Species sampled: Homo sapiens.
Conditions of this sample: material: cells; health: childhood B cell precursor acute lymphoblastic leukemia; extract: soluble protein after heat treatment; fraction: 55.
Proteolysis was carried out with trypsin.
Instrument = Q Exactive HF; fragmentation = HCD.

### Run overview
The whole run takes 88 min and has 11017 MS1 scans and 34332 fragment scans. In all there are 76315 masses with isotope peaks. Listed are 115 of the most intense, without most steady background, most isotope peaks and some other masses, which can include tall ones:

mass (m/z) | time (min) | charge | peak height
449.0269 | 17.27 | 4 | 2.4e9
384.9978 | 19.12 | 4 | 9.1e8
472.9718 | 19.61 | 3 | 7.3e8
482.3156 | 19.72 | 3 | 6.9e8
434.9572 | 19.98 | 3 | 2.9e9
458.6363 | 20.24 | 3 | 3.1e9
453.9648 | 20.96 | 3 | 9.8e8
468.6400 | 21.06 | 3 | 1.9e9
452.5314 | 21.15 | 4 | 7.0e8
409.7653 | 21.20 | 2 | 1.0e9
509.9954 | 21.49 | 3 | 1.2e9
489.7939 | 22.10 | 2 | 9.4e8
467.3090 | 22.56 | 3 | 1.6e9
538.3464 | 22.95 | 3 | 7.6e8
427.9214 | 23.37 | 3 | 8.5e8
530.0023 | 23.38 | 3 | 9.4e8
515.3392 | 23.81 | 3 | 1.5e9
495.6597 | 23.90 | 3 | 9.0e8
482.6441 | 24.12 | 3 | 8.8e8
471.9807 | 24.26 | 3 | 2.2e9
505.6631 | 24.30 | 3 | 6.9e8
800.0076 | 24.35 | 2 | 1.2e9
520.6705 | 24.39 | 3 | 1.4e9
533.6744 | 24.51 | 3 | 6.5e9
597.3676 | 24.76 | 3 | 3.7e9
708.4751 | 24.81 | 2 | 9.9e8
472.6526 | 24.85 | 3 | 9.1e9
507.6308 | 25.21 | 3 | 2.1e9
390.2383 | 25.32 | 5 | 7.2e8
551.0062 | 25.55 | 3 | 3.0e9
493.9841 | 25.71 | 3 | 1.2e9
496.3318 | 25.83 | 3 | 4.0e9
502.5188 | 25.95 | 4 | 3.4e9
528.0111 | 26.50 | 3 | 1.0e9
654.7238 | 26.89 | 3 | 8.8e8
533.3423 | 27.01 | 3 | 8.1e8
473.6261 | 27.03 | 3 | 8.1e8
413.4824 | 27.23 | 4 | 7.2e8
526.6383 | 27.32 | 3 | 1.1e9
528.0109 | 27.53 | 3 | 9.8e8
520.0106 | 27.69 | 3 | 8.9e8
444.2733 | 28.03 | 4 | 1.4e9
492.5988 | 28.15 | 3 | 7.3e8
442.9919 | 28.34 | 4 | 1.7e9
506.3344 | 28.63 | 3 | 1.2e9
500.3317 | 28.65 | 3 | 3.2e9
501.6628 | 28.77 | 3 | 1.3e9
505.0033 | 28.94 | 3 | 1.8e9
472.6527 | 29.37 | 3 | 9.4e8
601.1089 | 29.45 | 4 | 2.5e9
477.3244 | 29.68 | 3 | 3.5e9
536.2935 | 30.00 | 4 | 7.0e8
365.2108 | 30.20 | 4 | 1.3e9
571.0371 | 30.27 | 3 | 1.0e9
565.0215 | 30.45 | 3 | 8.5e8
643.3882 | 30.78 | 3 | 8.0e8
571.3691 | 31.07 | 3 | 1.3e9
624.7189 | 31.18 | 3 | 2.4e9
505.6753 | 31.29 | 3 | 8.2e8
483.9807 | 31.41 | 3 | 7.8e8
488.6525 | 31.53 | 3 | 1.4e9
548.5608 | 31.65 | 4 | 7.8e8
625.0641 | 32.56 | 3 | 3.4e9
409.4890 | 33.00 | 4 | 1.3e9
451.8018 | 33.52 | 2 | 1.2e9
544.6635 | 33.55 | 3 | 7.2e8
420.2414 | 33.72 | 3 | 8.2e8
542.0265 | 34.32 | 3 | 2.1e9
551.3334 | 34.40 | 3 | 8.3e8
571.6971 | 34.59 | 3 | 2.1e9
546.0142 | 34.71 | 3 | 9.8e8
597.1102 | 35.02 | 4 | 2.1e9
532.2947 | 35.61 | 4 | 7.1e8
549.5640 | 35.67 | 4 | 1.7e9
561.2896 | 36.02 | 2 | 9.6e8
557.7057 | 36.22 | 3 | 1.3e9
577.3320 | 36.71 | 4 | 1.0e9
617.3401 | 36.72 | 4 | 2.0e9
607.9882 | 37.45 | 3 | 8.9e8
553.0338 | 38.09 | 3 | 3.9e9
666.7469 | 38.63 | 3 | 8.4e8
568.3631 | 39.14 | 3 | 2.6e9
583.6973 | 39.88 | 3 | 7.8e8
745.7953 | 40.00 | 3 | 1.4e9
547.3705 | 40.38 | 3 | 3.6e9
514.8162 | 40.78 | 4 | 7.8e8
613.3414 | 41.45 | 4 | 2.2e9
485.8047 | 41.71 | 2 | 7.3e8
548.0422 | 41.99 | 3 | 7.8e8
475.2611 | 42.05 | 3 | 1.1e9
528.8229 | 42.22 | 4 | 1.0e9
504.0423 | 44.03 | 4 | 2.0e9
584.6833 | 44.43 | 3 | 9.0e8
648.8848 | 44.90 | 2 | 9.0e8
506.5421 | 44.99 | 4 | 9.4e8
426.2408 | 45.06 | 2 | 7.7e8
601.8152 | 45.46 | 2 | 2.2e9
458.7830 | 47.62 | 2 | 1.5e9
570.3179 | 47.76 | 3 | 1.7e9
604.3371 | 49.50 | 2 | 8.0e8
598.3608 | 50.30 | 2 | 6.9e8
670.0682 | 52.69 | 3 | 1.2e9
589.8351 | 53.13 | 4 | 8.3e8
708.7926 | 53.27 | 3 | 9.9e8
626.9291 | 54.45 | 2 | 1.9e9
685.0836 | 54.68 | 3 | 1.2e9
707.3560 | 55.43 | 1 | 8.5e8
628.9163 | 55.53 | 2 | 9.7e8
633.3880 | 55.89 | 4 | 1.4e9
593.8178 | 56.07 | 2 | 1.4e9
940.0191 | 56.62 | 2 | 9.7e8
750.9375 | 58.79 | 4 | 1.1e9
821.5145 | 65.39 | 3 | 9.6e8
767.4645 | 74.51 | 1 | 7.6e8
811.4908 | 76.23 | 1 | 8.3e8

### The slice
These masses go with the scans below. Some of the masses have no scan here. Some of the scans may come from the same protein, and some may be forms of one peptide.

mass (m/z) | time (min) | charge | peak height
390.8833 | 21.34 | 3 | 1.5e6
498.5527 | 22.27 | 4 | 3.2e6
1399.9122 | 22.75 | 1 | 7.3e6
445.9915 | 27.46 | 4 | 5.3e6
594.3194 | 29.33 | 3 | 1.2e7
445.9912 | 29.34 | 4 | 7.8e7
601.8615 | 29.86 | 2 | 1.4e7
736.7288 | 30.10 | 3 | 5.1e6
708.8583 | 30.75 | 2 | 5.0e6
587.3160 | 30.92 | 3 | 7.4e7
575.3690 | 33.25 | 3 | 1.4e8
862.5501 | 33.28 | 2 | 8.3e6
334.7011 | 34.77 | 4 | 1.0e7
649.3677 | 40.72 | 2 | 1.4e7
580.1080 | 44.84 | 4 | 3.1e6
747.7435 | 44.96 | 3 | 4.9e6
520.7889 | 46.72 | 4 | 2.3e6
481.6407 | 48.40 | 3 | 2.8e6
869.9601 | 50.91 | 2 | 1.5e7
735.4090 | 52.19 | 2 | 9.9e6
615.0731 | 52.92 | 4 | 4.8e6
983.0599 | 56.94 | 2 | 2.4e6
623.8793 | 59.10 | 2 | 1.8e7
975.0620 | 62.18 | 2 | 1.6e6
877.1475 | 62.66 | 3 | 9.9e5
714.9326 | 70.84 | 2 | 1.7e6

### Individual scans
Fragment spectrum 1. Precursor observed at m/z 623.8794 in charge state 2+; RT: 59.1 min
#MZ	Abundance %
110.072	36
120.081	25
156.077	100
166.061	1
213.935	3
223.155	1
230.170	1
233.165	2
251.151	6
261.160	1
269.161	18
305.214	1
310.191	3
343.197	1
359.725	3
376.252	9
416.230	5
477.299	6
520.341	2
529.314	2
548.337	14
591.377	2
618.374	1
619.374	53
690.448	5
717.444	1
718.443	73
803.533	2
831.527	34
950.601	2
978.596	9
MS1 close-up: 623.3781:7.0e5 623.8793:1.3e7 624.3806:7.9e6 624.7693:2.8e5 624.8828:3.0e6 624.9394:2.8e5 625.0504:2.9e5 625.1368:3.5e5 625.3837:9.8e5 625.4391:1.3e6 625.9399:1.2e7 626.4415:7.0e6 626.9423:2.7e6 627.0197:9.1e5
Interpreted peaks: 156.08: y1 +H, 269.16: y2 +L, 416.23: y3 +F, 529.31: y4 +I, 376.25: b1 +(tmtpro)-A, 477.30: b2 +T, 548.34: b3 +A, 619.37: b4 +A, 718.44: b5 +V, 831.53: b6 +I, 978.60: b7 +F, 251.15: y2-H2O, 520.34: a3, 591.38: a4, 690.45: a5, 803.53: a6, 950.60: a7, 233.17: int(IF-CO), 261.16: int(IF), 343.20: int(TAAV), 110.07: imm(H), 120.08: imm(F), 305.21: whole tag
Match: (tmtpro)-ATAAVIFLH
Confidence in the match: 99%

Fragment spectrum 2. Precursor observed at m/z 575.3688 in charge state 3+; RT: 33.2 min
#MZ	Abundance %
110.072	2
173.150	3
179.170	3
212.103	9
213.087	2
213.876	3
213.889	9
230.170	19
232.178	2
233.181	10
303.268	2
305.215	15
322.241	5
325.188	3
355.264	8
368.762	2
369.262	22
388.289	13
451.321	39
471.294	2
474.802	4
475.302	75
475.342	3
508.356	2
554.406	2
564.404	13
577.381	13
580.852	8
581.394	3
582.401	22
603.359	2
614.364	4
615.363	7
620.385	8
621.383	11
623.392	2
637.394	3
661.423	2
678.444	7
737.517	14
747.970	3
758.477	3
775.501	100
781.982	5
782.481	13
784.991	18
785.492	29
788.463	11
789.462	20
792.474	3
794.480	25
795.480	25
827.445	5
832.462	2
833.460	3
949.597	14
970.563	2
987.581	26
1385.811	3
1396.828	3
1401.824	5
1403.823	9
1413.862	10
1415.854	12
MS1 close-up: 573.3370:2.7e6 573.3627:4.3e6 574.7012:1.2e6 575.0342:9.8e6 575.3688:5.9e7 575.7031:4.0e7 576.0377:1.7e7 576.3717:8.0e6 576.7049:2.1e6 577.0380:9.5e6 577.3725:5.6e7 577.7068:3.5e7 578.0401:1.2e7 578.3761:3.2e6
Interpreted peaks: 451.32: y1 +K(tmtpro), 564.40: y2 +I, 678.44: y3 +N, 775.50: y4 +P, 987.58: y6 +PD, 737.52: b1 +(tmtpro)-K(tmtpro), 369.26: b1²⁺, 949.60: b3 +PD, 475.30: b3²⁺, 580.85: b5²⁺ +PN, 637.39: b6²⁺ +I, 661.42: y3-NH3, 758.48: y4-NH3, 212.10: int(PN), 213.09: int(PD), 325.19: int(PNI), 305.22: whole tag
Match: (tmtpro)-K(tmtpro)PDPNIK(tmtpro)
Confidence in the match: 99%

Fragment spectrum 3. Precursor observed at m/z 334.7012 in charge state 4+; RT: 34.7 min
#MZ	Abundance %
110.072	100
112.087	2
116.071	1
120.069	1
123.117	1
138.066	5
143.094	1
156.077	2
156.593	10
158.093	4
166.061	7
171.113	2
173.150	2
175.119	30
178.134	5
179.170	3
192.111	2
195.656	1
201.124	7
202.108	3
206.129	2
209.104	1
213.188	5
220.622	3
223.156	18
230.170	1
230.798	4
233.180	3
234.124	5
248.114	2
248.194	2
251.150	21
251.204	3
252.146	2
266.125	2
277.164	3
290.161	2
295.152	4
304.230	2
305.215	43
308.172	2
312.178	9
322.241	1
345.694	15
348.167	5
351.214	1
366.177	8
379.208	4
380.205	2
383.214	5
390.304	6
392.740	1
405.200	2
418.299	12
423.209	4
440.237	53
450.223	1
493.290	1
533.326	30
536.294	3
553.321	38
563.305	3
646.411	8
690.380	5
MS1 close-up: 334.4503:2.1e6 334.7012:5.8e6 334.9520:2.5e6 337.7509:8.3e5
Interpreted peaks: 175.12: y1 +R, 312.18: y2 +H, 156.59: y2²⁺, 383.21: y3 +A, 192.11: y3²⁺, 440.24: y4 +G, 220.62: y4²⁺, 553.32: y5 +L, 277.16: y5²⁺, 690.38: y6 +H, 345.69: y6²⁺, 230.80: y6³⁺, 418.30: b1 +(tmtpro)-L, 533.33: b2 +D, 646.41: b3 +L, 158.09: y1-NH3, 295.15: y2-NH3, 423.21: y4-NH3, 536.29: y5-NH3, 390.30: a1, 171.11: int(LG), 209.10: int(AH), 223.16: int(LH-CO), 251.15: int(LH), 266.13: int(GAH), 308.17: int(HLG), 366.18: int(DLH), 379.21: int(HLGA), 110.07: imm(H), 112.09: imm(R-NH3), 305.22: whole tag
Match: (tmtpro)-LDLHLGAHR
Confidence in the match: 99%

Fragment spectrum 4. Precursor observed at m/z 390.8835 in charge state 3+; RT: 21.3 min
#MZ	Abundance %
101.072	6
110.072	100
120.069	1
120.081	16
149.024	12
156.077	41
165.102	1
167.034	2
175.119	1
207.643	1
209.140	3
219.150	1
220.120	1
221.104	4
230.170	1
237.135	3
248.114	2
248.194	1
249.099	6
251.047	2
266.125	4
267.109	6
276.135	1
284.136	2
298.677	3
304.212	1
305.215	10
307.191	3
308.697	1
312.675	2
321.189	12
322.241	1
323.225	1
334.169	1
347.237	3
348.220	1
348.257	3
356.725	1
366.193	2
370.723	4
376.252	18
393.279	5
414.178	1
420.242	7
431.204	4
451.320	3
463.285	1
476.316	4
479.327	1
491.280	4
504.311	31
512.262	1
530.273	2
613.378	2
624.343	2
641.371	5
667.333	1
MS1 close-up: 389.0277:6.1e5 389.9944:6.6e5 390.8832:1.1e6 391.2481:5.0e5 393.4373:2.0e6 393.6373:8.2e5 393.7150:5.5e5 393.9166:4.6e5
Interpreted peaks: 156.08: y1 +H, 284.14: y2 +Q, 431.20: y3 +F, 530.27: y4 +V, 667.33: y5 +H, 334.17: y5²⁺, 376.25: b1 +(tmtpro)-A, 504.31: b2 +Q, 641.37: b3 +H, 321.19: b3²⁺, 370.72: b4²⁺ +V, 266.13: y2-H2O, 267.11: y2-NH3, 414.18: y3-NH3, 512.26: y4-H2O, 624.34: b3-NH3, 312.68: b3-NH3²⁺, 348.26: a1, 476.32: a2, 613.38: a3, 209.14: int(HV-CO), 237.14: int(HV), 276.14: int(FQ), 101.07: imm(Q), 110.07: imm(H), 120.08: imm(F), 305.22: whole tag
Match: (tmtpro)-AQHVFQH
Confidence in the match: 99%

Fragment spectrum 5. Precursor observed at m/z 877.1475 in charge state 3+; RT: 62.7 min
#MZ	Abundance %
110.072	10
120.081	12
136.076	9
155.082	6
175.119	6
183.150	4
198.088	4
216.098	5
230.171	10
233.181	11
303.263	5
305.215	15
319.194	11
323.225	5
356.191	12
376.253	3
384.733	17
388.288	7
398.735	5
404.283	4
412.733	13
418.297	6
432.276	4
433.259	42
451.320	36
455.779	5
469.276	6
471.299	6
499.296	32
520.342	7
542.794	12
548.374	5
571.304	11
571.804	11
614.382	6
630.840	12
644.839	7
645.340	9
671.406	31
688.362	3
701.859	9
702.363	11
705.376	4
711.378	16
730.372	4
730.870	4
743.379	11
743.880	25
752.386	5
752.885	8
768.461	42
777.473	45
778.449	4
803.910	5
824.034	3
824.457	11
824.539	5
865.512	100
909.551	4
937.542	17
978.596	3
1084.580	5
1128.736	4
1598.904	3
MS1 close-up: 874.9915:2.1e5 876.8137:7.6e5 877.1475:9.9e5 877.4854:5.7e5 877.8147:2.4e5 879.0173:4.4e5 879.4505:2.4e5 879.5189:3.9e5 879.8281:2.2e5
Interpreted peaks: 451.32: y1 +K(tmtpro), 614.38: y2 +Y, 671.41: y3 +G, 768.46: y4 +P, 384.73: y4²⁺, 865.51: y5 +P, 433.26: y5²⁺, 978.60: y6 +L, 499.30: b2 +(tmtpro)-GH, 711.38: b4 +PD, 356.19: b4²⁺, 824.46: b5 +L, 412.73: b5²⁺, 937.54: b6 +I, 469.28: b6²⁺, 1084.58: b7 +M(ox), 542.79: b7²⁺, 571.30: b8²⁺ +G, 644.84: b9²⁺ +F, 701.86: b10²⁺ +N, 752.39: b11²⁺ +T, 743.38: b11-H2O²⁺, 471.30: a2, 909.55: a6, 155.08: int(PG), 198.09: int(NT-H2O), 216.10: int(NT), 110.07: imm(H), 120.08: imm(F), 136.08: imm(Y), 305.22: whole tag, 571.80: b8²⁺ isotope, 645.34: b9²⁺ isotope, 702.36: b10²⁺ isotope, 743.88: b11-H2O²⁺ isotope, 752.89: b11²⁺ isotope
Match: (tmtpro)-GHPDLIM(ox)GFNTFLPPGYK(tmtpro) with an M+1 precursor
Confidence in the match: 99%

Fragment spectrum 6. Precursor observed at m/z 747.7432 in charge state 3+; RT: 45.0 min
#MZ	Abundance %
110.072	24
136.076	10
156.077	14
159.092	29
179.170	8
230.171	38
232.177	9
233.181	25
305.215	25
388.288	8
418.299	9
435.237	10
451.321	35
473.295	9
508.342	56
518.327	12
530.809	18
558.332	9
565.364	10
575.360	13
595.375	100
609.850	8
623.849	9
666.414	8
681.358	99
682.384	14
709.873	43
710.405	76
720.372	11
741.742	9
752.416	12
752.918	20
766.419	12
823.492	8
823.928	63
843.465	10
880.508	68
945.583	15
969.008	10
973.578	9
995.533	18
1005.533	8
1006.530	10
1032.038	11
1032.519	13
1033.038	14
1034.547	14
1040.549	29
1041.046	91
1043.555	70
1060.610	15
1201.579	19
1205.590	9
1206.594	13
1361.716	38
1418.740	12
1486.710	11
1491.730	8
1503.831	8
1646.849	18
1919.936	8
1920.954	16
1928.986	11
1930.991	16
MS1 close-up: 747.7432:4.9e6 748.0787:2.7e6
Interpreted peaks: 451.32: y1 +K(tmtpro), 508.34: y2 +G, 595.38: y3 +S, 710.41: y4 +D, 823.49: y5 +L, 880.51: y6 +G, 995.53: y7 +D, 575.36: b2 +(tmtpro)-NR, 973.58: b6, 1060.61: b7 +S, 530.81: b7²⁺, 623.85: b8²⁺ +W, 1361.72: b9 +D, 681.36: b9²⁺, 1418.74: b10 +G, 709.87: b10²⁺, 766.42: b11²⁺ +L, 1646.85: b12 +D, 823.93: b12²⁺, 558.33: b2-NH3, 843.47: b5-NH3, 945.58: a6, 741.74: precursor-H2O³⁺, 159.09: imm(W), 305.22: whole tag
Match: (tmtpro)-NRPTSISWDGLDSGK(tmtpro)
Confidence in the match: 99%

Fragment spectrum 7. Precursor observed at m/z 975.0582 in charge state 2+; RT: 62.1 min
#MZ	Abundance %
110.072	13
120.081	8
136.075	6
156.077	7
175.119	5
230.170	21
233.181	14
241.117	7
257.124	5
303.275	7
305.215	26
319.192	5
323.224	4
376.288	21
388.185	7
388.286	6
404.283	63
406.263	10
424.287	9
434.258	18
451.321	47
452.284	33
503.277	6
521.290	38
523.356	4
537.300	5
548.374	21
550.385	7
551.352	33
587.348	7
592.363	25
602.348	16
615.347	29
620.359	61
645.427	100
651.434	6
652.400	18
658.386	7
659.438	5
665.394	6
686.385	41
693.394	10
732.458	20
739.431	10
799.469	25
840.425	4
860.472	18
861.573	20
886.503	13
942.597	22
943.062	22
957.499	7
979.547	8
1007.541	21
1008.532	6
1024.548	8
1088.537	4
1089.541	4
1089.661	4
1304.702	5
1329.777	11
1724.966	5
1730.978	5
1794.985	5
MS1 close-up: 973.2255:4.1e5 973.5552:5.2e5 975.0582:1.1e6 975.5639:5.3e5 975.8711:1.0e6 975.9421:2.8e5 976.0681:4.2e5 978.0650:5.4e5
Interpreted peaks: 451.32: y1 +K(tmtpro), 550.39: y2 +V, 651.43: y3 +T, 861.57: y5 +PL, 406.26: b1 +(tmtpro)-T, 537.30: b2 +M, 693.39: b4 +GV, 840.43: b5 +M(ox), 1088.54: b7 +FT, 620.36: y8-NH3²⁺, 1024.55: b7-CH4SO, 665.39: a4, 943.06: precursor-CH4SO²⁺, 120.08: imm(F), 305.22: whole tag, 1089.54: b7 isotope
Match: (tmtpro)-TMGVM(ox)FTPLTVK(tmtpro)
Confidence in the match: 99%

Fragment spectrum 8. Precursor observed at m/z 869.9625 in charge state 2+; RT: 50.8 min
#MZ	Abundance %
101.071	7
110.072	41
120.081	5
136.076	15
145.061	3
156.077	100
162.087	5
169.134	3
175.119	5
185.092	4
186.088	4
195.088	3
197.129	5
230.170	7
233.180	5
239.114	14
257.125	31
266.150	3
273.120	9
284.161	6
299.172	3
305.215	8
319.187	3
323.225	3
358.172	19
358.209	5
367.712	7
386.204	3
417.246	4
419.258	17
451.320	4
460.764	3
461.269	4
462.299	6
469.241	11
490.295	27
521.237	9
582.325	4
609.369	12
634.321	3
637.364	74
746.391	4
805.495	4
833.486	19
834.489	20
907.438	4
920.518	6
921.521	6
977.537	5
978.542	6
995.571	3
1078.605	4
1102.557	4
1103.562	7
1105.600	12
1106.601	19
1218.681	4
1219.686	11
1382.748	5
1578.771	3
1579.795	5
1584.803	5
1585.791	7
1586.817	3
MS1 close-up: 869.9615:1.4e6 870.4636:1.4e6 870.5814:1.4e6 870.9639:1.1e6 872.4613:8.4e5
Interpreted peaks: no assignments
Match: not identified

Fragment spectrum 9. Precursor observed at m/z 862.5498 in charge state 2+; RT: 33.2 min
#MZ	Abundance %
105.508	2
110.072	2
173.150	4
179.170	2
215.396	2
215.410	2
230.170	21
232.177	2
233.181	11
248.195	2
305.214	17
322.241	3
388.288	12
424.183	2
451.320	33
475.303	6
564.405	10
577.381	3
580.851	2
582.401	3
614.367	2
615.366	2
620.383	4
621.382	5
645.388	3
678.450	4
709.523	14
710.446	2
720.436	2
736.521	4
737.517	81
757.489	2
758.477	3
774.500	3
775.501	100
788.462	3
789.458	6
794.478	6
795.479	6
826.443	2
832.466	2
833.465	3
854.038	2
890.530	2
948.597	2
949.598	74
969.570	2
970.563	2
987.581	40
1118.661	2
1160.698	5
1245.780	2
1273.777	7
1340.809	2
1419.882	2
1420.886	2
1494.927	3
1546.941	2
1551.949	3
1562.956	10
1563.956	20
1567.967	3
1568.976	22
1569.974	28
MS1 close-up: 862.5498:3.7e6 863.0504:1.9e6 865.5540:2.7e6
The same neutral mass as scan 2, in a different charge state and at about the same time. Recurring here: that scan's b1, b3, b5²⁺, y1, y2, y3, y4 and y6.
Interpreted peaks: 451.32: y1 +K(tmtpro), 564.41: y2 +I, 678.45: y3 +N, 775.50: y4 +P, 890.53: y5 +D, 987.58: y6 +P, 737.52: b1 +(tmtpro)-K(tmtpro), 949.60: b3 +PD, 1160.70: b5 +PN, 580.85: b5²⁺, 1273.78: b6 +I, 757.49: y4-H2O, 758.48: y4-NH3, 969.57: y6-H2O, 970.56: y6-NH3, 709.52: a1, 1245.78: a6, 854.04: precursor-NH3²⁺, 424.18: int(PDPN), 305.21: whole tag
Match: (tmtpro)-K(tmtpro)PDPNIK(tmtpro)
Confidence in the match: 99%

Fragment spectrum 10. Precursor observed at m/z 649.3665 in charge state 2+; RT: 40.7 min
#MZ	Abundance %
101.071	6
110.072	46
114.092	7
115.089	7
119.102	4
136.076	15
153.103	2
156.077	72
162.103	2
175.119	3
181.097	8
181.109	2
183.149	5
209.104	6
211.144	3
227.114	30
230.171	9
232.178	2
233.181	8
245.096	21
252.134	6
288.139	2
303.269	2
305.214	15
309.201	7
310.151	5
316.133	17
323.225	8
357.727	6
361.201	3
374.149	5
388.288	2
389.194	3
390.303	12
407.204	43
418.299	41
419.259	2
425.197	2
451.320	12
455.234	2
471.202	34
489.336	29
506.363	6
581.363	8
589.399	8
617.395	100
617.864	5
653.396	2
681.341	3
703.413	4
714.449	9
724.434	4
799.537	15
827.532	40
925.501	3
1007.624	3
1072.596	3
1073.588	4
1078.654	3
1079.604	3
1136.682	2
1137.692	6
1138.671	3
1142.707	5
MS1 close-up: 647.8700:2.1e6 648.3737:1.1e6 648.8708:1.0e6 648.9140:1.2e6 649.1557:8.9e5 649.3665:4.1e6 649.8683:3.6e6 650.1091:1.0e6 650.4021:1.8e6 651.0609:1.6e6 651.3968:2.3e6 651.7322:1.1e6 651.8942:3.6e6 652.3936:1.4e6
Interpreted peaks: 156.08: y1 +H, 227.11: y2 +A, 374.15: y3 +M(ox), 471.20: y4 +P, 681.34: y6 +PL, 418.30: b1 +(tmtpro)-L, 489.34: b2 +A, 617.40: b3 +Q, 714.45: b4 +P, 827.53: b5 +L, 209.10: y2-H2O, 310.15: y3-CH4SO, 407.20: y4-CH4SO, 1007.62: b7-CH4SO, 1078.65: b8-CH4SO, 390.30: a1, 589.40: a3, 799.54: a5, 183.15: int(PL-CO), 211.14: int(PL), 245.10: int(PM(ox)), 316.13: int(PM(ox)A), 455.23: int(PLPM(ox)), 101.07: imm(Q), 110.07: imm(H), 305.21: whole tag
Match: (tmtpro)-LAQPLPM(ox)AH
Confidence in the match: 99%

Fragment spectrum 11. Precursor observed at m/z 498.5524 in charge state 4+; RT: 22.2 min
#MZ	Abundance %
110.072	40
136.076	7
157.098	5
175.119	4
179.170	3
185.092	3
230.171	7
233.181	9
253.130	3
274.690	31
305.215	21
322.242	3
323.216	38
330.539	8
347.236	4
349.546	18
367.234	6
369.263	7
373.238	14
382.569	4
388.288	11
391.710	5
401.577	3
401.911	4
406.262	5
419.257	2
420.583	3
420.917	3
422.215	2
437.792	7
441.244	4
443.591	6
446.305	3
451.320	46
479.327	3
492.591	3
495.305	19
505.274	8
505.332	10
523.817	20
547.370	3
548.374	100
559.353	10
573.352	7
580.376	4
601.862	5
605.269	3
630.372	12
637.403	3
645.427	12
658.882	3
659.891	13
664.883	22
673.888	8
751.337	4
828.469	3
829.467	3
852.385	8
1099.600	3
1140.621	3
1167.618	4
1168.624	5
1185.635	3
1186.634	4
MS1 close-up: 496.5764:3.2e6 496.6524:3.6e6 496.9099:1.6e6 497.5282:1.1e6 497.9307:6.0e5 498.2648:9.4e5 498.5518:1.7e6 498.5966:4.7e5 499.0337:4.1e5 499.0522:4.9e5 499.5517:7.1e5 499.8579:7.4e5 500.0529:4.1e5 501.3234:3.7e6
Interpreted peaks: 451.32: y1 +K(tmtpro), 548.37: y2 +P, 274.69: y2²⁺, 645.43: y3 +P, 323.22: y3²⁺, 369.26: b1²⁺ +(tmtpro)-K(tmtpro), 437.79: b2²⁺ +H, 495.31: b3²⁺ +N(deam), 330.54: b3³⁺, 523.82: b4²⁺ +G, 349.55: b4³⁺, 573.35: b5²⁺ +V, 382.57: b5³⁺, 601.86: b6²⁺ +G, 401.58: b6³⁺, 630.37: b7²⁺ +G, 420.58: b7³⁺, 673.89: b8²⁺ +S, 829.47: y6-NH3, 1099.60: y9-H2O, 664.88: b8-H2O²⁺, 157.10: int(GV), 185.09: int(SP), 110.07: imm(H), 305.22: whole tag, 401.91: b6³⁺ isotope, 420.92: b7³⁺ isotope
Match: (tmtpro)-K(tmtpro)HN(deam)GVGGSPPK(tmtpro)
Confidence in the match: 99%

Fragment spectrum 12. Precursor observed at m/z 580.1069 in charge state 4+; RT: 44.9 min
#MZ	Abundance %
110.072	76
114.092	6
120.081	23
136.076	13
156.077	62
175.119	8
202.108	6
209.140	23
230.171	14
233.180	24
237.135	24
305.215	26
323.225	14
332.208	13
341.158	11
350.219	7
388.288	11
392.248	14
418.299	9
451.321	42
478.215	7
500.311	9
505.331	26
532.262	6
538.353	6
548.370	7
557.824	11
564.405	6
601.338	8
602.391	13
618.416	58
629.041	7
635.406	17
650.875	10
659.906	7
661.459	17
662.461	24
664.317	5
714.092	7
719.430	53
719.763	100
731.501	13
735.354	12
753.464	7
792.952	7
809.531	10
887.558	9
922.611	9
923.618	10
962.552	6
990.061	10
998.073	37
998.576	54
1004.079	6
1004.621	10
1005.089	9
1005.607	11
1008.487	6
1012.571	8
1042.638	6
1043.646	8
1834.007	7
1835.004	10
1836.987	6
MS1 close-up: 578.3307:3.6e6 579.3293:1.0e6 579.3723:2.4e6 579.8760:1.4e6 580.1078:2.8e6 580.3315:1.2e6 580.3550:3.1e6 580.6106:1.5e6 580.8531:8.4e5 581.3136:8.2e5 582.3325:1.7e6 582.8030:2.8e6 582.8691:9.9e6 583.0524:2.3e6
Interpreted peaks: 451.32: y1 +K(tmtpro), 538.35: y2 +S, 635.41: y3 +P, 602.39: y8²⁺, 659.91: y9²⁺ +D, 500.31: b3²⁺ +(tmtpro)-K(tmtpro)FD, 557.82: b4²⁺ +D, 601.34: b5²⁺ +S, 650.88: b6²⁺ +V, 887.56: y5-NH3, 120.08: imm(F), 305.22: whole tag
Match: (tmtpro)-K(tmtpro)FDDSVILRPSK(tmtpro)
Confidence in the match: 90%

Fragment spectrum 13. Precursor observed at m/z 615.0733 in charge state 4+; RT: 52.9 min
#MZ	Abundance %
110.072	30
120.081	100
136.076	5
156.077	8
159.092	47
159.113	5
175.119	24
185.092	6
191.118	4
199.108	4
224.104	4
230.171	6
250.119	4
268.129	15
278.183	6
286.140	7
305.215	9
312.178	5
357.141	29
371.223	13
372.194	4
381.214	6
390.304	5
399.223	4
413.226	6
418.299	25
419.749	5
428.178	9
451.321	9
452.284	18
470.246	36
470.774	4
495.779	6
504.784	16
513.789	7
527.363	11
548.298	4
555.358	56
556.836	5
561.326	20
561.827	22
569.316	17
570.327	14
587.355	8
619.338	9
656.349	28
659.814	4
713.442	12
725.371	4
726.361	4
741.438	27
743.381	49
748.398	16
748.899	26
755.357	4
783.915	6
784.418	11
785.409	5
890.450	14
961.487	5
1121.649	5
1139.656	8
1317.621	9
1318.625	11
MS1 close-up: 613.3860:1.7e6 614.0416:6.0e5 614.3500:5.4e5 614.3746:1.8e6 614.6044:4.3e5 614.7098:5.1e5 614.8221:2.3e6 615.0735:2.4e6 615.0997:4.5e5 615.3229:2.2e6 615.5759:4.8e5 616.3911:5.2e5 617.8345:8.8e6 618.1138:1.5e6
Interpreted peaks: 175.12: y1 +R, 312.18: y2 +H, 413.23: y3 +T, 470.25: y4 +G, 569.32: y5 +V, 656.35: y6 +S, 743.38: y7 +S, 372.19: y7²⁺, 890.45: y8 +F, 961.49: y9 +A, 1317.62: y13, 418.30: b1 +(tmtpro)-L, 555.36: b2 +H, 278.18: b2²⁺, 741.44: b3 +W, 371.22: b3²⁺, 419.75: b4²⁺ +P, 513.79: b6²⁺ +TS, 1139.66: b7 +L, 570.33: b7²⁺, 748.40: b11²⁺, 783.92: b12²⁺ +A, 725.37: y7-H2O, 726.36: y7-NH3, 504.78: b6-H2O²⁺, 1121.65: b7-H2O, 561.33: b7-H2O²⁺, 390.30: a1, 527.36: a2, 713.44: a3, 185.09: int(PS), 199.11: int(PT), 268.13: int(PTS-H2O), 286.14: int(PTS), 357.14: int(PSGD), 399.22: int(PTSL), 428.18: int(PSGDA), 110.07: imm(H), 120.08: imm(F), 159.09: imm(W), 305.22: whole tag, 561.83: b7-H2O²⁺ isotope, 748.90: b11²⁺ isotope, 784.42: b12²⁺ isotope, 1318.63: y13 isotope
Match: (tmtpro)-LHWPTSLPSGDAFSSVGTHR with an M+1 precursor
Confidence in the match: 99%

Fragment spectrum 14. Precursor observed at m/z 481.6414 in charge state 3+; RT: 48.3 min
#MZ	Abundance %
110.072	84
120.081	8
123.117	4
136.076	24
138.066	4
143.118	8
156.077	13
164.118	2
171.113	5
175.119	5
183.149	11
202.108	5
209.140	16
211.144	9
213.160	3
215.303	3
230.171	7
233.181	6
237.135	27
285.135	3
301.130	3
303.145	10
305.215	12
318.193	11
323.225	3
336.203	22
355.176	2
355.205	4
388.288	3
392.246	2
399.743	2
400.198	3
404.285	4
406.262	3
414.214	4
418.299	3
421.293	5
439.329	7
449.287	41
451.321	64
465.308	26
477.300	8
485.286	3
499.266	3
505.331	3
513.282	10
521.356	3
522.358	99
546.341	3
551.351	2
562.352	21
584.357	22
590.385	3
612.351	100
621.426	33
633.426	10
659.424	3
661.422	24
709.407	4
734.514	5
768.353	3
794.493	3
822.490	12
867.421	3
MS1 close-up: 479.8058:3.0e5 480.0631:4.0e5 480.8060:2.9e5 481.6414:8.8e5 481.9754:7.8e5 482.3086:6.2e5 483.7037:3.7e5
Interpreted peaks: 451.32: y1 +K(tmtpro), 522.36: y2 +A, 621.43: y3 +V, 734.51: y4 +L, 237.14: b2 +HV, 336.20: b3 +V, 449.29: b4 +L, 612.35: b5 +Y, 709.41: b6 +P, 355.21: b6²⁺, 822.49: b7 +L, 505.33: y2-NH3, 318.19: b3-H2O, 209.14: a2, 421.29: a4, 584.36: a5, 794.49: a7, 143.12: int(VA-CO), 171.11: int(VA), 183.15: int(PL-CO), 211.14: int(PL), 213.16: int(VL), 110.07: imm(H), 136.08: imm(Y), 305.22: whole tag
Match: HVVLYPLVAK(tmtpro)
Confidence in the match: 99%

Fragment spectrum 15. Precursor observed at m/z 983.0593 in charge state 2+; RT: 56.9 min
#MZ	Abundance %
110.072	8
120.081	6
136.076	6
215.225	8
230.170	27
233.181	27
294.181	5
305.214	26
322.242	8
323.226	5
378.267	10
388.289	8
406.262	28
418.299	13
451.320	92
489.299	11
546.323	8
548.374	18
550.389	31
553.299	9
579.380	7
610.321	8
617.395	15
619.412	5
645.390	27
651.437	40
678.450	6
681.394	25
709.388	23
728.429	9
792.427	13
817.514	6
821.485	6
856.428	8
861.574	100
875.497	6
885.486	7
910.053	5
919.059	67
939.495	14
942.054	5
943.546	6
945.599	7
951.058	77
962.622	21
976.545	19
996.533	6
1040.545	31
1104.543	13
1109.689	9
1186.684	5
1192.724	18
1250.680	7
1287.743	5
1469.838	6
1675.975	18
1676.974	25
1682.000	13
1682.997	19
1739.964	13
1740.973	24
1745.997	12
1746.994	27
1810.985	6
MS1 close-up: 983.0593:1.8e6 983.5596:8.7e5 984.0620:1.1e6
Compared with scan 7, the neutral mass is about 16.00 Da heavier. Shared peaks include scan 7's b1, y1, y2, y3 and y5. Shifted by that mass: that scan's b2 to 553.30, b4 to 709.39, b5 to 856.43, b7 to 1104.54.
Interpreted peaks: 451.32: y1 +K(tmtpro), 550.39: y2 +V, 651.44: y3 +T, 861.57: y5 +PL, 962.62: y6 +T, 1109.69: y7 +F, 406.26: b1 +(tmtpro)-T, 553.30: b2 +M(ox), 610.32: b3 +G, 709.39: b4 +V, 856.43: b5 +M(ox), 1104.54: b7 +FT, 945.60: y6-NH3, 1192.72: y8-CH4SO, 489.30: b2-CH4SO, 546.32: b3-CH4SO, 645.39: b4-CH4SO, 792.43: b5-CH4SO, 939.50: b6-CH4SO, 1040.55: b7-CH4SO, 1250.68: b9-CH4SO, 378.27: a1, 681.39: a4, 951.06: precursor-CH4SO²⁺, 120.08: imm(F), 305.21: whole tag
Match: (tmtpro)-TM(ox)GVM(ox)FTPLTVK(tmtpro)
Confidence in the match: 99%

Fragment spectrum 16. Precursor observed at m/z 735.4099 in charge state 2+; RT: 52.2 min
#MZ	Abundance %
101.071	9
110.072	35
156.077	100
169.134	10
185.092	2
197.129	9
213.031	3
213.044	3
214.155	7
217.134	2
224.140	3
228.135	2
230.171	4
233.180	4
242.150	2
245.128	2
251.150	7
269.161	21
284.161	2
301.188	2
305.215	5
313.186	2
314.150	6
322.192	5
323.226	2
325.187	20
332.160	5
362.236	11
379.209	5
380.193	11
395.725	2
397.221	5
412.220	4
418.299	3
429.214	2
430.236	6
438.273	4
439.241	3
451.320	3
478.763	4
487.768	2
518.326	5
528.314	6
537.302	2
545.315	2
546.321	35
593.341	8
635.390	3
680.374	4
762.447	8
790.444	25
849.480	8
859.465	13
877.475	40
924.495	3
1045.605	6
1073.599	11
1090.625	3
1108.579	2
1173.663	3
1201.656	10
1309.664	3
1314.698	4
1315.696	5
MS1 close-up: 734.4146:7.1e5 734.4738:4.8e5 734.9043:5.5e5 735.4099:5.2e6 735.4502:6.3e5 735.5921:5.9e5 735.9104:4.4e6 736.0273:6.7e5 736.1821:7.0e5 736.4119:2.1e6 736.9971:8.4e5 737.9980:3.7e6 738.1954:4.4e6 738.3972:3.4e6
Interpreted peaks: 156.08: y1 +H, 269.16: y2 +L, 397.22: y3 +Q, 593.34: y5 +PV, 680.37: y6 +S, 924.50: y8 +PF, 1108.58: y10 +PS, 362.24: b1 +(tmtpro)-G, 546.32: b3 +PS, 790.44: b5 +PF, 877.48: b6 +S, 1073.60: b8 +PV, 1201.66: b9 +Q, 251.15: y2-H2O, 379.21: y3-H2O, 380.19: y3-NH3, 528.31: b3-H2O, 859.47: b6-H2O, 518.33: a3, 762.45: a5, 849.48: a6, 1045.61: a8, 1173.66: a9, 169.13: int(PV-CO), 185.09: int(PS), 197.13: int(PV), 214.16: int(QL-CO), 217.13: int(PF-CO), 228.14: int(VQ), 242.15: int(QL), 245.13: int(PF), 284.16: int(SPV), 314.15: int(SPF-H2O), 325.19: int(PVQ), 332.16: int(SPF), 412.22: int(SPVQ), 429.21: int(PSPF), 438.27: int(PVQL), 101.07: imm(Q), 110.07: imm(H), 305.22: whole tag
Match: (tmtpro)-GPSPFSPVQLH
Confidence in the match: 99%

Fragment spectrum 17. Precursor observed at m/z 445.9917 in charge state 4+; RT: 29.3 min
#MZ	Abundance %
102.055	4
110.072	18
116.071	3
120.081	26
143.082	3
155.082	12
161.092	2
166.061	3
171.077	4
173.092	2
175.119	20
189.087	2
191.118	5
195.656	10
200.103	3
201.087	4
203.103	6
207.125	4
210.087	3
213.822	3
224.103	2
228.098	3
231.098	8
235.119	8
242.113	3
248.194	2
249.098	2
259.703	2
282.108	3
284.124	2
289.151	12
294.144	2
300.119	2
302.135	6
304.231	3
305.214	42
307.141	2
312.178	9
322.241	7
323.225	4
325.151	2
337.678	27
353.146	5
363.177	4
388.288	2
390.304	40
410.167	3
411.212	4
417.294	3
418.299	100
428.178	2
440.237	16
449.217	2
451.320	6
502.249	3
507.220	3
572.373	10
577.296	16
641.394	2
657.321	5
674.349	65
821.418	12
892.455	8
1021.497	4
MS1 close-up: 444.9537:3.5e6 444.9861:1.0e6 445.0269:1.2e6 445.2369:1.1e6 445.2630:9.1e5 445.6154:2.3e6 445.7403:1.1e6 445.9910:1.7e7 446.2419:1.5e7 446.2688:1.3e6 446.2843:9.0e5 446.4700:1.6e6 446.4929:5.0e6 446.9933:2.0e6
Interpreted peaks: 175.12: y1 +R, 312.18: y2 +H, 440.24: y3 +Q, 577.30: y4 +H, 289.15: y4²⁺, 674.35: y5 +P, 337.68: y5²⁺, 821.42: y6 +F, 411.21: y6²⁺, 892.46: y7 +A, 1021.50: y8 +E, 418.30: b1 +(tmtpro)-I, 572.37: b3 +PG, 657.32: y5-NH3, 502.25: y8-H2O²⁺, 641.39: b4-H2O, 390.30: a1, 155.08: int(PG), 161.09: int(ST-CO), 171.08: int(ST-H2O), 173.09: int(EA-CO), 189.09: int(ST), 201.09: int(EA), 203.10: int(TE-CO), 207.13: int(PH-CO), 224.10: int(PGS-H2O), 231.10: int(TE), 235.12: int(PH), 242.11: int(PGS), 284.12: int(TEA-H2O), 302.14: int(TEA), 363.18: int(PHQ), 102.06: imm(E), 110.07: imm(H), 120.08: imm(F), 305.21: whole tag
Match: (tmtpro)-IPGSTEAFPHQHR
Confidence in the match: 99%

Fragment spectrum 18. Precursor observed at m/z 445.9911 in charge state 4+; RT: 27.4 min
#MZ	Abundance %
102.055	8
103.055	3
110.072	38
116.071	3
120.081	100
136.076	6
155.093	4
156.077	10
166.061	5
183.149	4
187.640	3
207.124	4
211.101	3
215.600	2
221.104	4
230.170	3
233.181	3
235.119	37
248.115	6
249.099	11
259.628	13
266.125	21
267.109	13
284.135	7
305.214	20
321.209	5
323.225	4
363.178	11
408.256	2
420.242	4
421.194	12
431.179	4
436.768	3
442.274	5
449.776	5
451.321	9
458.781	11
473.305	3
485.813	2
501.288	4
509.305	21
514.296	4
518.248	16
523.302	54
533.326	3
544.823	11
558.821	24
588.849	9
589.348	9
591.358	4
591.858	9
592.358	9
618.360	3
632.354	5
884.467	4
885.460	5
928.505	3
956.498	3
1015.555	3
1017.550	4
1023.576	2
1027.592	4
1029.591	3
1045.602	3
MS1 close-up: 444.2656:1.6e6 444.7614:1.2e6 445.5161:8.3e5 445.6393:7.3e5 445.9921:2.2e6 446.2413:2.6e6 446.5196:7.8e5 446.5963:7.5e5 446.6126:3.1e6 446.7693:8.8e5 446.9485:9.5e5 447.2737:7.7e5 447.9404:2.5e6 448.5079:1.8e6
Interpreted peaks: 156.08: y1 +H, 284.14: y2 +Q, 421.19: y3 +H, 211.10: y3²⁺, 518.25: y4 +P, 259.63: y4²⁺, 408.26: b5²⁺, 458.78: b6²⁺ +T, 1045.60: b7 +E, 523.30: b7²⁺, 558.82: b8²⁺ +A, 632.35: b9²⁺ +F, 266.13: y2-H2O, 267.11: y2-NH3, 449.78: b6-H2O²⁺, 1027.59: b7-H2O, 514.30: b7-H2O²⁺, 207.12: int(PH-CO), 235.12: int(PH), 363.18: int(PHQ), 102.06: imm(E), 110.07: imm(H), 120.08: imm(F), 305.21: whole tag
Match: (tmtpro)-RIPGSTEAFPHQH
Confidence in the match: 99%

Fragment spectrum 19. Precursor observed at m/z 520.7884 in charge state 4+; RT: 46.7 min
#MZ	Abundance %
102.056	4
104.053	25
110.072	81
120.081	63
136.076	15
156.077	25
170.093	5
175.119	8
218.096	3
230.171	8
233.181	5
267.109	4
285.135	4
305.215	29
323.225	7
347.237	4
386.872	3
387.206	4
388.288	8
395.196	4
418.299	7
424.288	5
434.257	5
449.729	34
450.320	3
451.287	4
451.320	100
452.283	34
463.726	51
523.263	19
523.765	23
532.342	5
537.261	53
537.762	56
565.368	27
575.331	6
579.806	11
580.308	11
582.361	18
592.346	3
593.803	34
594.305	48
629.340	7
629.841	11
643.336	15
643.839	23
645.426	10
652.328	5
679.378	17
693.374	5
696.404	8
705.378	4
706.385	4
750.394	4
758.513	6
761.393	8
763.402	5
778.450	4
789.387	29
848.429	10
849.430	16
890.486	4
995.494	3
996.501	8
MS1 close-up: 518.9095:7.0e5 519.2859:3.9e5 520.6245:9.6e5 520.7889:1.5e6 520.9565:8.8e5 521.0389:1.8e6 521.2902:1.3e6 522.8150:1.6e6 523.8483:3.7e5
Interpreted peaks: 451.32: y1 +K(tmtpro), 582.36: y2 +M, 696.40: y3 +N, 434.26: b1 +(tmtpro)-E, 652.33: b2 +W(diox), 789.39: b3 +H, 395.20: b3²⁺, 463.73: b4²⁺ +H, 537.26: b5²⁺ +F, 593.80: b6²⁺ +L, 643.34: b7²⁺ +V, 679.38: y3-NH3, 778.45: y4-NH3, 761.39: a3, 285.14: int(HF), 102.06: imm(E), 104.05: imm(M), 110.07: imm(H), 120.08: imm(F), 305.22: whole tag, 537.76: b5²⁺ isotope, 594.31: b6²⁺ isotope, 643.84: b7²⁺ isotope
Match: (tmtpro)-EW(diox)HHFLVVNMK(tmtpro)
Confidence in the match: 90%

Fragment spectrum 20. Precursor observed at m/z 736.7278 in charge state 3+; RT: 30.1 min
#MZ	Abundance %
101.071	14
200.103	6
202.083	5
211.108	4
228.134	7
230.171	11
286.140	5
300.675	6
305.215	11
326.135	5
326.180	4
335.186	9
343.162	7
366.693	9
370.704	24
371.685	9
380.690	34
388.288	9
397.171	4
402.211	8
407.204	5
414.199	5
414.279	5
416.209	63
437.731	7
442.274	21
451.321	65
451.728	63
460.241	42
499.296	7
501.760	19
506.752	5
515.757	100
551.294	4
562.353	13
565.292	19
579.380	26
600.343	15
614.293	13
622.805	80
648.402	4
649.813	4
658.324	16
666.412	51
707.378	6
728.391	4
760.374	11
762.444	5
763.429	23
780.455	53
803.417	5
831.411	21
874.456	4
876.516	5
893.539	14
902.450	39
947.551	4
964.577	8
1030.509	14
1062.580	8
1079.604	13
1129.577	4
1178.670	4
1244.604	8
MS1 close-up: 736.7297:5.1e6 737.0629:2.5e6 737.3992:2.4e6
Interpreted peaks: 451.32: y1 +K(tmtpro), 579.38: y2 +Q, 666.41: y3 +S, 780.46: y4 +N, 893.54: y5 +L, 964.58: y6 +A, 1079.60: y7 +D, 1178.67: y8 +V, 442.27: b1 +(tmtpro)-H, 499.30: b2 +G, 600.34: b3 +T, 300.68: b3²⁺, 760.37: b4 +C(cam), 380.69: b4²⁺, 831.41: b5 +A, 416.21: b5²⁺, 902.45: b6 +A, 451.73: b6²⁺, 1030.51: b7 +Q, 515.76: b7²⁺, 1129.58: b8 +V, 565.29: b8²⁺, 1244.60: b9 +D, 622.81: b9²⁺, 658.32: b10²⁺ +A, 562.35: y2-NH3, 648.40: y3-H2O, 762.44: y4-H2O, 763.43: y4-NH3, 876.52: y5-NH3, 947.55: y6-NH3, 1062.58: y7-NH3, 371.69: b4-H2O²⁺, 407.20: b5-H2O²⁺, 506.75: b7-H2O²⁺, 614.29: b9-NH3²⁺, 649.81: b10-NH3²⁺, 414.28: a1, 803.42: a5, 874.46: a6, 200.10: int(AQ), 202.08: int(NS), 228.13: int(QV), 286.14: int(VDA), 343.16: int(QVD), 414.20: int(AQVD), 101.07: imm(Q), 305.22: whole tag
Match: (tmtpro)-HGTC(cam)AAQVDALNSQK(tmtpro)
Confidence in the match: 99%

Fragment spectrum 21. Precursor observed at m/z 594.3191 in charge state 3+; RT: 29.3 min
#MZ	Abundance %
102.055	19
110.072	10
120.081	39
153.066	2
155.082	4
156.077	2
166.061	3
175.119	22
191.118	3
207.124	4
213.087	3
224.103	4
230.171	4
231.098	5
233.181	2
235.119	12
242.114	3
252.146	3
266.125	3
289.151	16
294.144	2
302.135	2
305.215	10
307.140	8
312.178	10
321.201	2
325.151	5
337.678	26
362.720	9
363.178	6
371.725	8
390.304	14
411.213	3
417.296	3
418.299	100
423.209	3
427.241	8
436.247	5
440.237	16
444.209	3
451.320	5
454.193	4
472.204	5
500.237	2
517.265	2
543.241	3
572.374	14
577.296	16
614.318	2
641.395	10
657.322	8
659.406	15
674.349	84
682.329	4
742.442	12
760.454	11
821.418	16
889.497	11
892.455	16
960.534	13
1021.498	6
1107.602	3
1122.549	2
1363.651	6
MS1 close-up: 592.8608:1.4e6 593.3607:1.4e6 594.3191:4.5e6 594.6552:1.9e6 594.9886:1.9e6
The same neutral mass as scan 17, at another charge and at about the same time. Shared peaks include scan 17's y4, y4²⁺, y5, y5²⁺, y6, y6²⁺, y7 and y8.
Interpreted peaks: 175.12: y1 +R, 312.18: y2 +H, 440.24: y3 +Q, 577.30: y4 +H, 289.15: y4²⁺, 674.35: y5 +P, 337.68: y5²⁺, 821.42: y6 +F, 411.21: y6²⁺, 892.46: y7 +A, 1021.50: y8 +E, 1122.55: y9 +T, 1363.65: y12 +PGS, 682.33: y12²⁺, 418.30: b1 +(tmtpro)-I, 572.37: b3 +PG, 659.41: b4 +S, 760.45: b5 +T, 889.50: b6 +E, 960.53: b7 +A, 1107.60: b8 +F, 423.21: y3-NH3, 657.32: y5-NH3, 641.40: b4-H2O, 742.44: b5-H2O, 390.30: a1, 155.08: int(PG), 207.12: int(PH-CO), 213.09: int(TE-H2O), 224.10: int(PGS-H2O), 231.10: int(TE), 235.12: int(PH), 242.11: int(PGS), 266.13: int(HQ), 302.14: int(TEA), 363.18: int(PHQ), 472.20: int(PGSTE), 500.24: int(PHQH), 543.24: int(PGSTEA), 102.06: imm(E), 110.07: imm(H), 120.08: imm(F), 305.22: whole tag
Match: (tmtpro)-IPGSTEAFPHQHR
Confidence in the match: 99%

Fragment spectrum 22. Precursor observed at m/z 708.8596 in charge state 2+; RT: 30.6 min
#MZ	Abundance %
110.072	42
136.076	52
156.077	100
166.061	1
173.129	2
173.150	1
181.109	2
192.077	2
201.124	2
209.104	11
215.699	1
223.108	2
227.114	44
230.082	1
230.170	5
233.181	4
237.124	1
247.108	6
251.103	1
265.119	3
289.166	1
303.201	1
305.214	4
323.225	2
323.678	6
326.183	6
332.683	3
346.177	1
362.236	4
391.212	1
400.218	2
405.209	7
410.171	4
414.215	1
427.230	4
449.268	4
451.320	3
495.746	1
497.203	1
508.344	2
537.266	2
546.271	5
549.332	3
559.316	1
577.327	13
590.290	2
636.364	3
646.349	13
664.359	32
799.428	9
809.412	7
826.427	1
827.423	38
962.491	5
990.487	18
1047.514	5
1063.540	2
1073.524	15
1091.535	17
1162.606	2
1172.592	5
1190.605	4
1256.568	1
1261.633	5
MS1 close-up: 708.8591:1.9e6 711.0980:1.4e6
Interpreted peaks: 156.08: y1 +H, 227.11: y2 +A, 326.18: y3 +V, 427.23: y4 +T, 590.29: y5 +Y, 362.24: b1 +(tmtpro)-G, 449.27: b2 +S, 577.33: b3 +Q, 664.36: b4 +S, 827.42: b5 +Y, 990.49: b6 +Y, 1091.54: b7 +T, 1190.61: b8 +V, 1261.63: b9 +A, 209.10: y2-H2O, 559.32: b3-H2O, 646.35: b4-H2O, 809.41: b5-H2O, 1073.52: b7-H2O, 1172.59: b8-H2O, 549.33: a3, 636.36: a4, 799.43: a5, 962.49: a6, 1063.54: a7, 1162.61: a8, 173.13: int(TV-CO), 201.12: int(TV), 223.11: int(SY-CO), 237.12: int(YT-CO), 247.11: int(YT-H2O), 251.10: int(SY), 265.12: int(YT), 110.07: imm(H), 136.08: imm(Y), 305.21: whole tag
Match: (tmtpro)-GSQSYYTVAH
Confidence in the match: 99%

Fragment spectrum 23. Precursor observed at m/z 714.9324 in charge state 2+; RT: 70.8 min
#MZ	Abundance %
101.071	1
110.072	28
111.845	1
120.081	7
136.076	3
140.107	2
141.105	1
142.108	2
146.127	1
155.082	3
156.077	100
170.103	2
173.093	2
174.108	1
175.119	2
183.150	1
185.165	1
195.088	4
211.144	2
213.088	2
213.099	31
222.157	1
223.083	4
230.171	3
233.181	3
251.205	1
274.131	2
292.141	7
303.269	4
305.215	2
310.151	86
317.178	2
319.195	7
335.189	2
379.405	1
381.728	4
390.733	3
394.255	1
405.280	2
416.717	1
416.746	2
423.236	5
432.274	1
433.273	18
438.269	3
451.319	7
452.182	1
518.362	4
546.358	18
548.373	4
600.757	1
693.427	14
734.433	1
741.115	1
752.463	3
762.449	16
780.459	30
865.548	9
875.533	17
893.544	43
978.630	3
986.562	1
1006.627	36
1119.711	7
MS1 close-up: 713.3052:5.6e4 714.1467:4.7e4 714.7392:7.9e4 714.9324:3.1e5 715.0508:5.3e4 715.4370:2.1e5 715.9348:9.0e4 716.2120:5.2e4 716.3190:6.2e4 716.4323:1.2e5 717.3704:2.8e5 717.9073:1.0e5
Interpreted peaks: 156.08: y1 +H, 213.10: y2 +G, 310.15: y3 +P, 423.24: y4 +I, 433.27: b1 +(tmtpro)-Q, 546.36: b2 +I, 693.43: b3 +F, 780.46: b4 +S, 893.54: b5 +L, 1006.63: b6 +I, 1119.71: b7 +I, 195.09: y2-H2O, 292.14: y3-H2O, 762.45: b4-H2O, 875.53: b5-H2O, 405.28: a1, 518.36: a2, 752.46: a4, 865.55: a5, 978.63: a6, 155.08: int(PG), 183.15: int(IP-CO), 211.14: int(IP), 101.07: imm(Q), 110.07: imm(H), 120.08: imm(F), 305.22: whole tag
Match: (tmtpro)-QIFSLIIPGH
Confidence in the match: 99%

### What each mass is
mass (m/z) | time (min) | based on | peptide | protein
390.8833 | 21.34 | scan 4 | (tmtpro)-AQHVFQH | BLMH
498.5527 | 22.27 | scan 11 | (tmtpro)-K(tmtpro)HN(deam)GVGGSPPK(tmtpro) | SIN3A
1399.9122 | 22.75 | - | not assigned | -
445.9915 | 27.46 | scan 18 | (tmtpro)-RIPGSTEAFPHQH | SIN3A
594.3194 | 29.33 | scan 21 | (tmtpro)-IPGSTEAFPHQHR | SIN3A
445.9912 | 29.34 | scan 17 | (tmtpro)-IPGSTEAFPHQHR | SIN3A
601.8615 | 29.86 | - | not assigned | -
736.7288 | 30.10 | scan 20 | (tmtpro)-HGTC(cam)AAQVDALNSQK(tmtpro) | RNASET2
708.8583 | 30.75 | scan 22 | (tmtpro)-GSQSYYTVAH | SMARCA2
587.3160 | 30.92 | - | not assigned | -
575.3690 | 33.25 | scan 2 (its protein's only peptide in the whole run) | (tmtpro)-K(tmtpro)PDPNIK(tmtpro) | DYNC1LI2 (rests on one peptide)
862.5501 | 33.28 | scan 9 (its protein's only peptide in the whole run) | (tmtpro)-K(tmtpro)PDPNIK(tmtpro) | DYNC1LI2 (rests on one peptide)
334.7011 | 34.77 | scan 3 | (tmtpro)-LDLHLGAHR | ZNF672
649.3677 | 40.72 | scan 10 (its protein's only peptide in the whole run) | (tmtpro)-LAQPLPM(ox)AH | MAEA (rests on one peptide)
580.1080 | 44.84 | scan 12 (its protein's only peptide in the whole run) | (tmtpro)-K(tmtpro)FDDSVILRPSK(tmtpro) | PTPN22 (rests on one peptide)
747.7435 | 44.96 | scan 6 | (tmtpro)-NRPTSISWDGLDSGK(tmtpro) | PEBP1
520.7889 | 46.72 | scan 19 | (tmtpro)-EW(diox)HHFLVVNMK(tmtpro) | PEBP1
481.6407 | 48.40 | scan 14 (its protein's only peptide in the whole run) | HVVLYPLVAK(tmtpro) | AIP (rests on one peptide)
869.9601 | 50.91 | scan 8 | not assigned | -
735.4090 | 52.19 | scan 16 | (tmtpro)-GPSPFSPVQLH | SMARCA2
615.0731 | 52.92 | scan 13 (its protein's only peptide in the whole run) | (tmtpro)-LHWPTSLPSGDAFSSVGTHR with an M+1 precursor | CERT1 (rests on one peptide)
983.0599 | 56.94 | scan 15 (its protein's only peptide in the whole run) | (tmtpro)-TM(ox)GVM(ox)FTPLTVK(tmtpro) | EIF3F (rests on one peptide)
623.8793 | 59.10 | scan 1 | (tmtpro)-ATAAVIFLH | LYPLA1
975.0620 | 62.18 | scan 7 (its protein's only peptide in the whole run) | (tmtpro)-TMGVM(ox)FTPLTVK(tmtpro) | EIF3F (rests on one peptide)
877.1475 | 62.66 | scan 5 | (tmtpro)-GHPDLIM(ox)GFNTFLPPGYK(tmtpro) with an M+1 precursor | SIN3A
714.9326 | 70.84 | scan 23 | (tmtpro)-QIFSLIIPGH | POLR2A

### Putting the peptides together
- Scans 5, 11, 17, 18 and 21: 4 peptides of Paired amphipathic helix protein Sin3a (SIN3A, Q96ST3). These scans cover residues 19-32, 174-191 and 853-863 of its 1273 residues.
- Scans 6 and 19: 2 peptides of Phosphatidylethanolamine-binding protein 1 (PEBP1, P30086). These scans cover residues 48-62 and 83-93 of its 187 residues.
- Scans 16 and 22: 2 peptides of SWI/SNF-related matrix-associated actin-dependent regulator of chromatin subfamily A member 2 (SMARCA2, P51531). These scans cover residues 170-180 and 697-706 of its 1590 residues.